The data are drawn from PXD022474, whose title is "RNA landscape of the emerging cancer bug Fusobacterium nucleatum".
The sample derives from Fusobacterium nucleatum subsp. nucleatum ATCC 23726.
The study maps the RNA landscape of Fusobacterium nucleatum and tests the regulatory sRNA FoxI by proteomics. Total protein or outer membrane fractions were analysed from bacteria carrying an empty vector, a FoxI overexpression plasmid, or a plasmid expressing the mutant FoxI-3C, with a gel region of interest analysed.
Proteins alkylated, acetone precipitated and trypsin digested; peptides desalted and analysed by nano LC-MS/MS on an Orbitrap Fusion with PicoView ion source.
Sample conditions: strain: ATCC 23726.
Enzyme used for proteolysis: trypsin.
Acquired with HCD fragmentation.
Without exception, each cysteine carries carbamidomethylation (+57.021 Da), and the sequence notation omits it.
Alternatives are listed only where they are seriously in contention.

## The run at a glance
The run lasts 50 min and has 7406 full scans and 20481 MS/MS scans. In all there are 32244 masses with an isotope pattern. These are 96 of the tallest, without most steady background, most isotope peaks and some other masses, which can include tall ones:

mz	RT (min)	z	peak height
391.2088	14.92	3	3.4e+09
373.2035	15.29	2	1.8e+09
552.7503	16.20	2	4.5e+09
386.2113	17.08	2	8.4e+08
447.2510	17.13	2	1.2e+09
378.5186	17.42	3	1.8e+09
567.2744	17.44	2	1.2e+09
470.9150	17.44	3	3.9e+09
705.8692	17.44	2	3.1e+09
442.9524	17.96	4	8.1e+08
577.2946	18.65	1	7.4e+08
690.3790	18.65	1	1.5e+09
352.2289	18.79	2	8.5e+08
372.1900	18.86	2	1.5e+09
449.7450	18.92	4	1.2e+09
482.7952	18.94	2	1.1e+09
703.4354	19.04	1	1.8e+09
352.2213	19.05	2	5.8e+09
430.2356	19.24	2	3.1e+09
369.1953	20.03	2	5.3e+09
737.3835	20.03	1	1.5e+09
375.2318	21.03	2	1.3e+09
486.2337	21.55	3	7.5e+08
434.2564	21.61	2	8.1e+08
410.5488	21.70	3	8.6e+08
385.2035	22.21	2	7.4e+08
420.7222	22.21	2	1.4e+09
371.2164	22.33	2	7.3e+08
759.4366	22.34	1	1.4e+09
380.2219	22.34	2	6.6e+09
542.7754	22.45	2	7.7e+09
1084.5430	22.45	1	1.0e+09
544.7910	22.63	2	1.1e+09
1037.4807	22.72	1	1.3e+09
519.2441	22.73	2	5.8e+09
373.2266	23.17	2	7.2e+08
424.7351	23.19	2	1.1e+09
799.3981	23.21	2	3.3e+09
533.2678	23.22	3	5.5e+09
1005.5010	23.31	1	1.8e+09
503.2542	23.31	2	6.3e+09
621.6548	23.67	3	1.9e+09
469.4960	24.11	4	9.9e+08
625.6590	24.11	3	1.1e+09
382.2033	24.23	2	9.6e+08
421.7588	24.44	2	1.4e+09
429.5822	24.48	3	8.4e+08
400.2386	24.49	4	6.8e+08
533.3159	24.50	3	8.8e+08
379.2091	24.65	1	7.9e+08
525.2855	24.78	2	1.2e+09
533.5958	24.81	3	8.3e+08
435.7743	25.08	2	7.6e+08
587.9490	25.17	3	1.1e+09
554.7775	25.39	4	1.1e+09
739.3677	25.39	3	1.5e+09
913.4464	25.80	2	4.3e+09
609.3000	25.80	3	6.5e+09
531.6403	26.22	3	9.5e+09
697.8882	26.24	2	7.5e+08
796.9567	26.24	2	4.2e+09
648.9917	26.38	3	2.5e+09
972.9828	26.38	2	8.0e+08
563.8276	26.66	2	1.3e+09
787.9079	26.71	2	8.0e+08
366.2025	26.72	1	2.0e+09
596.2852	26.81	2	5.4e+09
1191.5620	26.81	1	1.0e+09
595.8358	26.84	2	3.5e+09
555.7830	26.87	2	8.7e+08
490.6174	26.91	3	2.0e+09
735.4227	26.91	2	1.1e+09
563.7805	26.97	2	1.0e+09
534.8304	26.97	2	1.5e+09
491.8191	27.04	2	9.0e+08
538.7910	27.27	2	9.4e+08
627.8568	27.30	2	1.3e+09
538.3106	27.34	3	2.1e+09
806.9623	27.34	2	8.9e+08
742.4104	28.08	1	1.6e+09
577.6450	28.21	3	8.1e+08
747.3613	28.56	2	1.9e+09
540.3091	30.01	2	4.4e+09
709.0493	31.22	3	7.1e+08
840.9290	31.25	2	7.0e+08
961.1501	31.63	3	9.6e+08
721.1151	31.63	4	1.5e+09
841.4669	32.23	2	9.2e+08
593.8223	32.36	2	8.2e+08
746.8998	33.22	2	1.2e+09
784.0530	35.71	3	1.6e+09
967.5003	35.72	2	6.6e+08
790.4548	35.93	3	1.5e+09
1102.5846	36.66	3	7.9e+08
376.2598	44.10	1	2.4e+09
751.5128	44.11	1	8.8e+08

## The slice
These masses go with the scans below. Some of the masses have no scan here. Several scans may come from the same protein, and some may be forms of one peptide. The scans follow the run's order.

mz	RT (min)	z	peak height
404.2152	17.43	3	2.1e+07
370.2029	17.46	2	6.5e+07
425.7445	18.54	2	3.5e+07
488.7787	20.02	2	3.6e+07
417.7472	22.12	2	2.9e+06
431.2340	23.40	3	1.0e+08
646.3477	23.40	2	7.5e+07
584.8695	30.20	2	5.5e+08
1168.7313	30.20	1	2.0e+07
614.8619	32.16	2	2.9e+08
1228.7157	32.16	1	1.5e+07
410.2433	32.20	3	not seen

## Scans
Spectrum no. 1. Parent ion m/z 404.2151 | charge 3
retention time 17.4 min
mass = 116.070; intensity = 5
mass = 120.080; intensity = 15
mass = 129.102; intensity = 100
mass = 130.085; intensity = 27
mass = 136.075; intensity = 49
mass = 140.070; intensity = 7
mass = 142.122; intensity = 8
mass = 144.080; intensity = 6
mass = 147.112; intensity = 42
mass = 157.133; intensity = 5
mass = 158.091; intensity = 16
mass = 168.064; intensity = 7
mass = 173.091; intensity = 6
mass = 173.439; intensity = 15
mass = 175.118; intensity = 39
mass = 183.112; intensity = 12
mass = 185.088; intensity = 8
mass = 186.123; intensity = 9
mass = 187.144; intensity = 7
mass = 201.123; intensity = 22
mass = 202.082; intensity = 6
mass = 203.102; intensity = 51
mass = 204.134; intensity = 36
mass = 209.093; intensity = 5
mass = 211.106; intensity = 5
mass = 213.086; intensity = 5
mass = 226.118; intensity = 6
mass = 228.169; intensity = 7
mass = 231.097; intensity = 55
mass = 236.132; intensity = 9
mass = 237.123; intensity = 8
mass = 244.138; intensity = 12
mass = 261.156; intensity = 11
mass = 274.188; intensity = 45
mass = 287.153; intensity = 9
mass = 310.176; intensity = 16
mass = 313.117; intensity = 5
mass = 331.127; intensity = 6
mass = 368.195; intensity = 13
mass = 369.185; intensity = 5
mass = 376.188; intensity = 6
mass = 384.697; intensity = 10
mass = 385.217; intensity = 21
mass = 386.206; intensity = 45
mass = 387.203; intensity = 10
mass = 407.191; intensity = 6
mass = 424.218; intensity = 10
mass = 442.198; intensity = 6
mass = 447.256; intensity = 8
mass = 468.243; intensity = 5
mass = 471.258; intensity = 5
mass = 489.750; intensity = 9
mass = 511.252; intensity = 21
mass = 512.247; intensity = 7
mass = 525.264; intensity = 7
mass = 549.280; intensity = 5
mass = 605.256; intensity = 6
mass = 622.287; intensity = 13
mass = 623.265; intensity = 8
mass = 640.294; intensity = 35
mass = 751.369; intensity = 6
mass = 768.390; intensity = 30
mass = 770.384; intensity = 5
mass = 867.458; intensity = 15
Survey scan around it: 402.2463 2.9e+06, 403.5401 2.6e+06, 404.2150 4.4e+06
What each peak is: 147.11 -> y1 +K; 310.18 -> y2 +Y; 424.22 -> y3 +N; 511.25 -> y4 +S; 640.29 -> y5 +E; 768.39 -> y6 +K; 384.70 -> y6(2+); 867.46 -> y7 +V; 549.28 -> y9(2+) +TE; 129.10 -> y1-H2O; 130.09 -> y1-NH3; 407.19 -> y3-NH3; 622.29 -> y5-H2O; 623.27 -> y5-NH3; 751.37 -> y6-NH3; 376.19 -> y6-NH3(2+); 489.75 -> y8-H2O(2+); 770.38 -> b7-NH3; 187.14 -> a2; 313.12 -> internal-ESN-H2O; 331.13 -> internal-ESN; 136.08 -> imm(Y)
Ranked matches:
1. ITEVKESNYK - very high

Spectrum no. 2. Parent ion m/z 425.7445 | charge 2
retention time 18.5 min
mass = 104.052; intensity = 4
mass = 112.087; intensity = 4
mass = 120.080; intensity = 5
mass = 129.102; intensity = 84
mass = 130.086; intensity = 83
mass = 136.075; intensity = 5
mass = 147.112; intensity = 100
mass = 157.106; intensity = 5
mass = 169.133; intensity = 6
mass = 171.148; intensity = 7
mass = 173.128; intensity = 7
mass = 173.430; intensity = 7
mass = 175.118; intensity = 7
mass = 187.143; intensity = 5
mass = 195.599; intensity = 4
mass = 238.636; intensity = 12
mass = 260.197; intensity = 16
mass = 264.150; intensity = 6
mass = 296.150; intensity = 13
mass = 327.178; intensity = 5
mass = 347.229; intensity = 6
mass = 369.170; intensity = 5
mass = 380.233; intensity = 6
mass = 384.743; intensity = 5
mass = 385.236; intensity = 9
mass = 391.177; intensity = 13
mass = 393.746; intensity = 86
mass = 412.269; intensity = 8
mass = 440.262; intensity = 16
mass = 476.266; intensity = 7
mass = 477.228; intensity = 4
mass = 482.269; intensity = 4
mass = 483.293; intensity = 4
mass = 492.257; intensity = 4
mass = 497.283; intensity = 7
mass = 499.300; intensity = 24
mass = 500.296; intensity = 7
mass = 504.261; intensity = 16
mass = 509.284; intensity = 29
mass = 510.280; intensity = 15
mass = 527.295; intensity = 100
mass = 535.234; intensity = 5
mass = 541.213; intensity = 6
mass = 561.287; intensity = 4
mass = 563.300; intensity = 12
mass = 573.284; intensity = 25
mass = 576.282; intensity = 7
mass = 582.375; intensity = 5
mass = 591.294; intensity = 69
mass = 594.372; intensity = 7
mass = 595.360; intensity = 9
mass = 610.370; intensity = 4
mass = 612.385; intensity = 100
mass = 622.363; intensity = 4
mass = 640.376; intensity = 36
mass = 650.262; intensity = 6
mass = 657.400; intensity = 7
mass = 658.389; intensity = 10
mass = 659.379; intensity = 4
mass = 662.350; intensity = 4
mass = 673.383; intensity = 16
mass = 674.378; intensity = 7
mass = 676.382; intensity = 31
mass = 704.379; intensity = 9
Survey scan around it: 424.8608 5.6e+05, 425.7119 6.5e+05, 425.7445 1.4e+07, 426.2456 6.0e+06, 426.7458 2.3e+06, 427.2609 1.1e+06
What each peak is: 147.11 -> y1 +K; 260.20 -> y2 +I; 347.23 -> y3 +S; 391.18 -> b3 +RM(+15.99)S; 504.26 -> b4 +L; 591.29 -> b5 +S; 296.15 -> b5(2+); 704.38 -> b6 +I; 129.10 -> y1-H2O; 130.09 -> y1-NH3; 327.18 -> b3-CH4SO; 440.26 -> b4-CH4SO; 527.30 -> b5-CH4SO; 573.28 -> b5-H2O; 640.38 -> b6-CH4SO; 476.27 -> a4; 563.30 -> a5; 676.38 -> a6; 393.75 -> precursor-CH4SO(2+); 104.05 -> imm(M); 112.09 -> imm(R-NH3)
Ranked matches:
1. RM(+15.99)SLSIK - high

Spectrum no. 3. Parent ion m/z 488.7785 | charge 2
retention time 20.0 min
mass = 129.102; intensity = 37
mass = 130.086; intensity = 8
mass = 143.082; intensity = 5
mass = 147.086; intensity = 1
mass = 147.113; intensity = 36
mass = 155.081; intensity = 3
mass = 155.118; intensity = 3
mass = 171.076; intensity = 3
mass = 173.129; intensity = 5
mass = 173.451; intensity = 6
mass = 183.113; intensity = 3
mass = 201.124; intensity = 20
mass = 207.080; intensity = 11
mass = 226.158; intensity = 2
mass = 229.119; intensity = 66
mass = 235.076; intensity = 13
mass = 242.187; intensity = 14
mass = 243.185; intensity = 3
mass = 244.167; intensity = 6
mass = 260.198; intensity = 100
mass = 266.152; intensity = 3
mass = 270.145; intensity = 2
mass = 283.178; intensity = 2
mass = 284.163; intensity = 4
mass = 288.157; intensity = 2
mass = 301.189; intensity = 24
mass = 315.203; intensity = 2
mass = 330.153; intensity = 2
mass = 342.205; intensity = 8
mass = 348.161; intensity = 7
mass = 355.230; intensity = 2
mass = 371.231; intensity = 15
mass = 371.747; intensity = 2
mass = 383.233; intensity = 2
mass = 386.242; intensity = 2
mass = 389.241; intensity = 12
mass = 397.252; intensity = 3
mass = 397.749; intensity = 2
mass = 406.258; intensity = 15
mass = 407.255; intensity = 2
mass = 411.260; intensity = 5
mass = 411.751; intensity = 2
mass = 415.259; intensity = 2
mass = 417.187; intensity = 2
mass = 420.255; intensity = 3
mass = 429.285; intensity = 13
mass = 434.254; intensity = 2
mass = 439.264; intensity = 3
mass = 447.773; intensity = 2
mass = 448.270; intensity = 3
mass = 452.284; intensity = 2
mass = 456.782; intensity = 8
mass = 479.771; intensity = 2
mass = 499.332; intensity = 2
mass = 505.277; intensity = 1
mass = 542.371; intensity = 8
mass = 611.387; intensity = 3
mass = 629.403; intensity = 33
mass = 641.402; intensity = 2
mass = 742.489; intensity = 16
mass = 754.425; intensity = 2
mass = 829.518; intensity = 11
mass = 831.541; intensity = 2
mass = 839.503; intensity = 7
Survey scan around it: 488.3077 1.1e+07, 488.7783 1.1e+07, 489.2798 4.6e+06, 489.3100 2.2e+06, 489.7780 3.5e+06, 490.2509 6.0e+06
What each peak is: 147.11 -> y1 +K; 244.17 -> y2 +P; 301.19 -> y3 +G; 429.29 -> y4 +K; 542.37 -> y5 +I; 629.40 -> y6 +S; 315.20 -> y6(2+); 742.49 -> y7 +L; 371.75 -> y7(2+); 829.52 -> y8 +S; 415.26 -> y8(2+); 235.08 -> b2 +M(+15.99)S; 348.16 -> b3 +L; 129.10 -> y1-H2O; 130.09 -> y1-NH3; 226.16 -> y2-H2O; 283.18 -> y3-H2O; 284.16 -> y3-NH3; 611.39 -> y6-H2O; 406.26 -> y8-H2O(2+); 171.08 -> b2-CH4SO; 330.15 -> b3-H2O; 417.19 -> b4-H2O; 207.08 -> a2; 456.78 -> precursor-CH4SO(2+); 479.77 -> precursor-H2O(2+); 270.15 -> internal-SLS-H2O; 288.16 -> internal-SLS; 386.24 -> internal-SIKG
Ranked matches:
1. M(+15.99)SLSIKGPK - very high

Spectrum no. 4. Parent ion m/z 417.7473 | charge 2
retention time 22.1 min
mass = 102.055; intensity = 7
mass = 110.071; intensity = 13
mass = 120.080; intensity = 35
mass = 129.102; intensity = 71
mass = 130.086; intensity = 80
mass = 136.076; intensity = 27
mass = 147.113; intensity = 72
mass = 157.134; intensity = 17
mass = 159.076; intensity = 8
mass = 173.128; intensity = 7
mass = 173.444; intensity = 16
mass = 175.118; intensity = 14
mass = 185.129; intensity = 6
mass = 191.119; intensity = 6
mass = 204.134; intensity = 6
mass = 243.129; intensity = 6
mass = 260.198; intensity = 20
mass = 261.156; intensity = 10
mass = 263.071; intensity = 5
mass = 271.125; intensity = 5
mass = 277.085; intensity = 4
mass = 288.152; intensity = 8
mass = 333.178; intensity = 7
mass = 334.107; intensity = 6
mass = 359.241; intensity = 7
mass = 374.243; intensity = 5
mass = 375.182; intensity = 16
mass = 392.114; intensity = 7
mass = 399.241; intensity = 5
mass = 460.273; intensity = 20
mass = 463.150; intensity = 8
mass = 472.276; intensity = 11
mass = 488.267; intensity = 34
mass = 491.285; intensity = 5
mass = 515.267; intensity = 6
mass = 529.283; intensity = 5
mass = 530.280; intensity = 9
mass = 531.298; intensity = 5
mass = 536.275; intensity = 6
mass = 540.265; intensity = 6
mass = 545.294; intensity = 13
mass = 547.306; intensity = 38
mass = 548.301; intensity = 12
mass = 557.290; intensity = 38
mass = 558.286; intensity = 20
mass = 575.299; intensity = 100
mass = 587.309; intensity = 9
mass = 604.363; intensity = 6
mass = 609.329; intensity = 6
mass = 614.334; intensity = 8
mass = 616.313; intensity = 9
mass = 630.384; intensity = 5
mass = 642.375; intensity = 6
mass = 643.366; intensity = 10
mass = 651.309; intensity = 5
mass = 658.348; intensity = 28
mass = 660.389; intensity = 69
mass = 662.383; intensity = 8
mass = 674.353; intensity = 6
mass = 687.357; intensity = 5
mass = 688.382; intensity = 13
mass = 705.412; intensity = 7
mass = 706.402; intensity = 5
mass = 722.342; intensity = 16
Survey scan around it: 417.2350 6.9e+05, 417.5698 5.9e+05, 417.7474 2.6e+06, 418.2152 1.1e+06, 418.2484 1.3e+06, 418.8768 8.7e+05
Compared with scan 2, the neutral mass is about 15.99 Da lighter. The peaks in common include that scan's y1 and y2. Shifted by that mass: scan 2's b3 to 375.18, b4 to 488.27, b5 to 575.30, b6 to 688.38.
What each peak is: 147.11 -> y1 +K; 260.20 -> y2 +I; 288.15 -> b2 +RM; 375.18 -> b3 +S; 488.27 -> b4 +L; 575.30 -> b5 +S; 688.38 -> b6 +I; 129.10 -> y1-H2O; 130.09 -> y1-NH3; 271.13 -> b2-NH3; 557.29 -> b5-H2O; 460.27 -> a4; 547.31 -> a5; 660.39 -> a6
Ranked matches:
1. RMSLSIK - high

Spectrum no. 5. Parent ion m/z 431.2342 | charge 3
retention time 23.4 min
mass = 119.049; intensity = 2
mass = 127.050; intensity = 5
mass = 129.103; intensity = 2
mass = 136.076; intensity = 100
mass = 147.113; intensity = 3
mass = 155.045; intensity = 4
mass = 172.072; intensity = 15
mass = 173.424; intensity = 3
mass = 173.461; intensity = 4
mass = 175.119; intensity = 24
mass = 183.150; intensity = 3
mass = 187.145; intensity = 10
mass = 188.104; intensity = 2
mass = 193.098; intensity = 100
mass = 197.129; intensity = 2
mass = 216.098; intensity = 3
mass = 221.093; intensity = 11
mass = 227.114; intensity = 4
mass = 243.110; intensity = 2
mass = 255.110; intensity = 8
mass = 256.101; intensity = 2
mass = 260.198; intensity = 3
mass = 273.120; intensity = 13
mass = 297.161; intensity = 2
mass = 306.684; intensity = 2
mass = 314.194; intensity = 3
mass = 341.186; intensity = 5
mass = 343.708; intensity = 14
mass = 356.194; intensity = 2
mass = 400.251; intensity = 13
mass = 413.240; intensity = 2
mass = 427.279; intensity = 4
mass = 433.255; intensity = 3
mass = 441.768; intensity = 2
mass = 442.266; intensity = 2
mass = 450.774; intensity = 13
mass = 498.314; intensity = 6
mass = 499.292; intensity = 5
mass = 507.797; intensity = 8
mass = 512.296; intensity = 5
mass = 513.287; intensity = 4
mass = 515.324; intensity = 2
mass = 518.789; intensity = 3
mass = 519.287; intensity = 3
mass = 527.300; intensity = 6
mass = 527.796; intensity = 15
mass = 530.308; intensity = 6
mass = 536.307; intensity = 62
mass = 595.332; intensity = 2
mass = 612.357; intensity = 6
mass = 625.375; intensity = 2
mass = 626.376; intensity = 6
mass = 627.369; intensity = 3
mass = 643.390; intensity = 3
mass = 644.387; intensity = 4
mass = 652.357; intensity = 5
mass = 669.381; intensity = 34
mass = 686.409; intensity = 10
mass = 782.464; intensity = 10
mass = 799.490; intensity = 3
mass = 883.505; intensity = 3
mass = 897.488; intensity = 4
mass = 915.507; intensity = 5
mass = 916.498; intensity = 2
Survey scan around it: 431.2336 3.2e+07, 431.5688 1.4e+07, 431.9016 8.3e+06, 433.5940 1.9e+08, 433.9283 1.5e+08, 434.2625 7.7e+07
What each peak is: 175.12 -> y1 +R; 686.41 -> y6; 343.71 -> y6(2+); 799.49 -> y7 +L; 400.25 -> y7(2+); 450.77 -> y8(2+) +T; 507.80 -> y9(2+) +N; 536.31 -> y10(2+) +G; 221.09 -> b2 +GY; 314.19 -> y2-NH3; 427.28 -> y3-NH3; 498.31 -> y4-NH3; 612.36 -> y5-NH3; 306.68 -> y5-NH3(2+); 669.38 -> y6-NH3; 782.46 -> y7-NH3; 441.77 -> y8-H2O(2+); 442.27 -> y8-NH3(2+); 527.30 -> y10-H2O(2+); 527.80 -> y10-NH3(2+); 193.10 -> a2; 172.07 -> internal-GN; 188.10 -> internal-NT-CO; 216.10 -> internal-NT; 243.11 -> internal-GNA; 255.11 -> internal-GNT-H2O; 273.12 -> internal-GNT; 356.19 -> internal-LGNA; 136.08 -> imm(Y)
Ranked matches:
1. GYGNTLGNALRR - very high

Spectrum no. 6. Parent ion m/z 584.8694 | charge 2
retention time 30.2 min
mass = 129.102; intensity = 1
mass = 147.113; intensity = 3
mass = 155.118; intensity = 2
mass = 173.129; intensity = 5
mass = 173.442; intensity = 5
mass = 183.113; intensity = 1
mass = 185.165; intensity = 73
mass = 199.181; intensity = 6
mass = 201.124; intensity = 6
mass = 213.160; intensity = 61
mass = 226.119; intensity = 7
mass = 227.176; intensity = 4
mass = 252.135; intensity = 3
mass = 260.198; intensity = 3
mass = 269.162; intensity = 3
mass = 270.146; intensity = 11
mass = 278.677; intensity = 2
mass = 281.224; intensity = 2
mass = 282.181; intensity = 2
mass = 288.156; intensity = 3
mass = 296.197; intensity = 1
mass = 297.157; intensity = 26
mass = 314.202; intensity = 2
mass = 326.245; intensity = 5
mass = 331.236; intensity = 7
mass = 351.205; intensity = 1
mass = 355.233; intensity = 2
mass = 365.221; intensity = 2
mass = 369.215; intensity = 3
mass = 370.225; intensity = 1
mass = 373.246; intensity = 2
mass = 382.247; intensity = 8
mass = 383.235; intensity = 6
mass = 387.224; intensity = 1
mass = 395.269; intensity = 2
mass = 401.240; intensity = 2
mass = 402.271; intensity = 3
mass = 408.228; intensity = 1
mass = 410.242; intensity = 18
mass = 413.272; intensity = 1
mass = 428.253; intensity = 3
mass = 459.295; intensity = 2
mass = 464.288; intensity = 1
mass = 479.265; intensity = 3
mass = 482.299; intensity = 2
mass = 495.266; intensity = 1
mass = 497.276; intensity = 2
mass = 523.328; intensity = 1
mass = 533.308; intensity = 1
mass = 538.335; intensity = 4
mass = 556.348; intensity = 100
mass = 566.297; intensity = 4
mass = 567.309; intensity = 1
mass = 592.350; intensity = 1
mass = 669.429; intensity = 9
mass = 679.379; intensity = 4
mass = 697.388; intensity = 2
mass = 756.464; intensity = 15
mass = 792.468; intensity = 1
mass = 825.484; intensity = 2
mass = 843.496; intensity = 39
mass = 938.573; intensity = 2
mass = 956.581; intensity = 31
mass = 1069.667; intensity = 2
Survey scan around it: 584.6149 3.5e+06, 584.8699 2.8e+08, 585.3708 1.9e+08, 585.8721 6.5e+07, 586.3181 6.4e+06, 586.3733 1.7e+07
What each peak is: 147.11 -> y1 +K; 260.20 -> y2 +I; 331.24 -> y3 +A; 402.27 -> y4 +A; 459.30 -> y5 +G; 556.35 -> y6 +P; 278.68 -> y6(2+); 669.43 -> y7 +I; 756.46 -> y8 +S; 843.50 -> y9 +S; 956.58 -> y10 +L; 1069.67 -> y11 +L; 213.16 -> b2 +VL; 326.25 -> b3 +L; 129.10 -> y1-H2O; 370.23 -> y8-NH3(2+); 825.48 -> y9-H2O; 938.57 -> y10-H2O; 395.27 -> b4-H2O; 482.30 -> b5-H2O; 185.17 -> a2; 173.13 -> internal-LS-CO; 183.11 -> internal-LS-H2O; 199.18 -> internal-LL-CO; 201.12 -> internal-LS; 226.12 -> internal-PGA; 227.18 -> internal-LL; 270.15 -> internal-LSS-H2O; 288.16 -> internal-LSS; 297.16 -> internal-PGAA; 401.24 -> internal-LLSS; 410.24 -> internal-PGAAI
Ranked matches:
1. VLLSSIPGAAIK - very high

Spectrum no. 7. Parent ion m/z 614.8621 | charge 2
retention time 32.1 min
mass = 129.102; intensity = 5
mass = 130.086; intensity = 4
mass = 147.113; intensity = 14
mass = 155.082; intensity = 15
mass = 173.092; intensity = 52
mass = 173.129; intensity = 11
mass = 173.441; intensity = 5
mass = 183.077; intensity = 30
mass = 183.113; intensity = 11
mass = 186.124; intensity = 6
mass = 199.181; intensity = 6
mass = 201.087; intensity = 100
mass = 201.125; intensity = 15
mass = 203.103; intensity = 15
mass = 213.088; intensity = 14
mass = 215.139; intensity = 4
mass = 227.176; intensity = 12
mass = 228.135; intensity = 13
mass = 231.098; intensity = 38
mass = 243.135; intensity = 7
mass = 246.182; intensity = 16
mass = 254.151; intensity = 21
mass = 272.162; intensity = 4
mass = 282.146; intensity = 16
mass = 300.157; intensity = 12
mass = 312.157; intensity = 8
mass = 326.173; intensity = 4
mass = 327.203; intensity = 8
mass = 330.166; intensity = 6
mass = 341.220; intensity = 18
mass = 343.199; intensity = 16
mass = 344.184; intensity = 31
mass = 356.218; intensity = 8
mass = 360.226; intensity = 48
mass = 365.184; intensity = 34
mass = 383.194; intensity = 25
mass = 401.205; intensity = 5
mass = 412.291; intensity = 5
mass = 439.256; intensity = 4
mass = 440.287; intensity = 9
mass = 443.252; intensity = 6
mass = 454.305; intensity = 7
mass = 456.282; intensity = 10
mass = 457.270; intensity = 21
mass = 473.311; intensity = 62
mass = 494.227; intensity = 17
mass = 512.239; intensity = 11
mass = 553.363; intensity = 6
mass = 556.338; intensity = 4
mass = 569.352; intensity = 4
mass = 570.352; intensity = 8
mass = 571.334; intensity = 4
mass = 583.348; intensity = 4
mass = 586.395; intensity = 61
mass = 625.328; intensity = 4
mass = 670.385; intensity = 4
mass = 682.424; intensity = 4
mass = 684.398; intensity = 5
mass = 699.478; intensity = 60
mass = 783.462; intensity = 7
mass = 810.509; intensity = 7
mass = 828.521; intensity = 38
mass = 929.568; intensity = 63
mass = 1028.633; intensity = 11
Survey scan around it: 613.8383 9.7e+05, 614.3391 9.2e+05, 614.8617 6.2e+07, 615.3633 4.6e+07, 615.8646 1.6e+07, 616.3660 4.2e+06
What each peak is: 147.11 -> y1 +K; 246.18 -> y2 +V; 360.23 -> y3 +N; 473.31 -> y4 +L; 586.40 -> y5 +I; 699.48 -> y6 +I; 828.52 -> y7 +E; 929.57 -> y8 +T; 1028.63 -> y9 +V; 201.09 -> b2 +EA; 300.16 -> b3 +V; 401.21 -> b4 +T; 129.10 -> y1-H2O; 130.09 -> y1-NH3; 343.20 -> y3-NH3; 456.28 -> y4-NH3; 810.51 -> y7-H2O; 183.08 -> b2-H2O; 282.15 -> b3-H2O; 383.19 -> b4-H2O; 512.24 -> b5-H2O; 625.33 -> b6-H2O; 173.09 -> a2; 272.16 -> a3; 173.13 -> internal-VT-CO; 183.11 -> internal-VT-H2O; 199.18 -> internal-II-CO; 201.13 -> internal-VT; 203.10 -> internal-TE-CO; 213.09 -> internal-TE-H2O; 215.14 -> internal-EI-CO; 227.18 -> internal-II; 228.14 -> internal-LN; 231.10 -> internal-TE; 243.14 -> internal-EI; 312.16 -> internal-VTE-H2O; 326.17 -> internal-TEI-H2O; 327.20 -> internal-LNV; 330.17 -> internal-VTE; 341.22 -> internal-ILN; 344.18 -> internal-TEI; 356.22 -> internal-EII; 440.29 -> internal-ILNV; 443.25 -> internal-VTEI; 454.31 -> internal-IILN; 457.27 -> internal-TEII
Ranked matches:
1. EAVTEIILNVK - very high

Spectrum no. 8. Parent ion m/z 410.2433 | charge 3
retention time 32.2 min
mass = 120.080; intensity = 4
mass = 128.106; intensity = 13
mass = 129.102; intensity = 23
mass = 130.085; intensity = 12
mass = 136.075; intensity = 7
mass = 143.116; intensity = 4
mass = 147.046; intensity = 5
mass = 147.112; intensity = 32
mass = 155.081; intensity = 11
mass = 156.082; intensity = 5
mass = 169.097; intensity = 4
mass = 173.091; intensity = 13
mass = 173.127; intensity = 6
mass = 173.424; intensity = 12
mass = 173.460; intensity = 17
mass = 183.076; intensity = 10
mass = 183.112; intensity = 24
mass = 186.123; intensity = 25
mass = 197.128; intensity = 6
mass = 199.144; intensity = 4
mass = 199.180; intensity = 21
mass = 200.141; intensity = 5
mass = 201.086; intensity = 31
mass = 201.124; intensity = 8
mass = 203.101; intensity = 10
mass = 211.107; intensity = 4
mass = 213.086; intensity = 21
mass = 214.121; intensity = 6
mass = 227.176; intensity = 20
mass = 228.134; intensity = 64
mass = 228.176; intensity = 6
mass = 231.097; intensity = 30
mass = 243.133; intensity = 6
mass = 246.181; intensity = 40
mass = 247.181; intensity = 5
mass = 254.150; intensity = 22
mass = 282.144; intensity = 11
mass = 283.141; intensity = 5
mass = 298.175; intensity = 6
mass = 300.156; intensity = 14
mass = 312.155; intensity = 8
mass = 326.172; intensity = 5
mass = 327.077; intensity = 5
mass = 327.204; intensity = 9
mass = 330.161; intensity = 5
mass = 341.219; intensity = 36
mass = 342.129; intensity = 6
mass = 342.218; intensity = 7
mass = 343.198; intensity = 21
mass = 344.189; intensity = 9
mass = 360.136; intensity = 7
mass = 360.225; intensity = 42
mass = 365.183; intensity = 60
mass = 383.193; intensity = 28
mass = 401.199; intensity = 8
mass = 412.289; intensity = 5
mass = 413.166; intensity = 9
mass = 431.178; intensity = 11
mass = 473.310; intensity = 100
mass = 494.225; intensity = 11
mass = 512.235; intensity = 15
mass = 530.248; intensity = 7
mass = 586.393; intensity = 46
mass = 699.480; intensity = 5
Same neutral mass as scan 7, at another charge and at about the same time. The peaks in common include scan 7's b3, b4, y1, y2, y3, y4, y5 and y6.
What each peak is: 147.11 -> y1 +K; 246.18 -> y2 +V; 360.23 -> y3 +N; 473.31 -> y4 +L; 586.39 -> y5 +I; 699.48 -> y6 +I; 201.09 -> b2 +EA; 300.16 -> b3 +V; 401.20 -> b4 +T; 530.25 -> b5 +E; 129.10 -> y1-H2O; 130.09 -> y1-NH3; 343.20 -> y3-NH3; 183.08 -> b2-H2O; 282.14 -> b3-H2O; 383.19 -> b4-H2O; 512.24 -> b5-H2O; 173.09 -> a2; 173.13 -> internal-VT-CO; 183.11 -> internal-VT-H2O; 199.18 -> internal-II-CO; 200.14 -> internal-LN-CO; 201.12 -> internal-VT; 203.10 -> internal-TE-CO; 213.09 -> internal-TE-H2O; 227.18 -> internal-II; 228.13 -> internal-LN; 231.10 -> internal-TE; 243.13 -> internal-EI; 327.20 -> internal-LNV; 341.22 -> internal-ILN
Ranked matches:
1. EAVTEIILNVK - very high

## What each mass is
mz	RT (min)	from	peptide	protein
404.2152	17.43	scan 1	ITEVKESNYK	rpoA
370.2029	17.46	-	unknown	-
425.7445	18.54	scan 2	RM(+15.99)SLSIK	rpoA
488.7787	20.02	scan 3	M(+15.99)SLSIKGPK	rpoA
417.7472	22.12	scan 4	RMSLSIK	rpoA
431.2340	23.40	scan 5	GYGNTLGNALRR	rpoA
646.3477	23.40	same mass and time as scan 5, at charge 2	GYGNTLGNALRR	rpoA
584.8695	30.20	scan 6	VLLSSIPGAAIK	rpoA
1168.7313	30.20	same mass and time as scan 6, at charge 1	VLLSSIPGAAIK	rpoA
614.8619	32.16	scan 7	EAVTEIILNVK	rpoA
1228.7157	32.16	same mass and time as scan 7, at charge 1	EAVTEIILNVK	rpoA
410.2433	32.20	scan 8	EAVTEIILNVK	rpoA

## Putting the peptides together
- Scans 1, 2, 3, 4, 5, 6, 7 and 8: 6 peptides of DNA-directed RNA polymerase subunit alpha (rpoA, Q8RE44). These scans cover residues 13-22, 33-56, 75-85 and 98-107 of its 326 residues.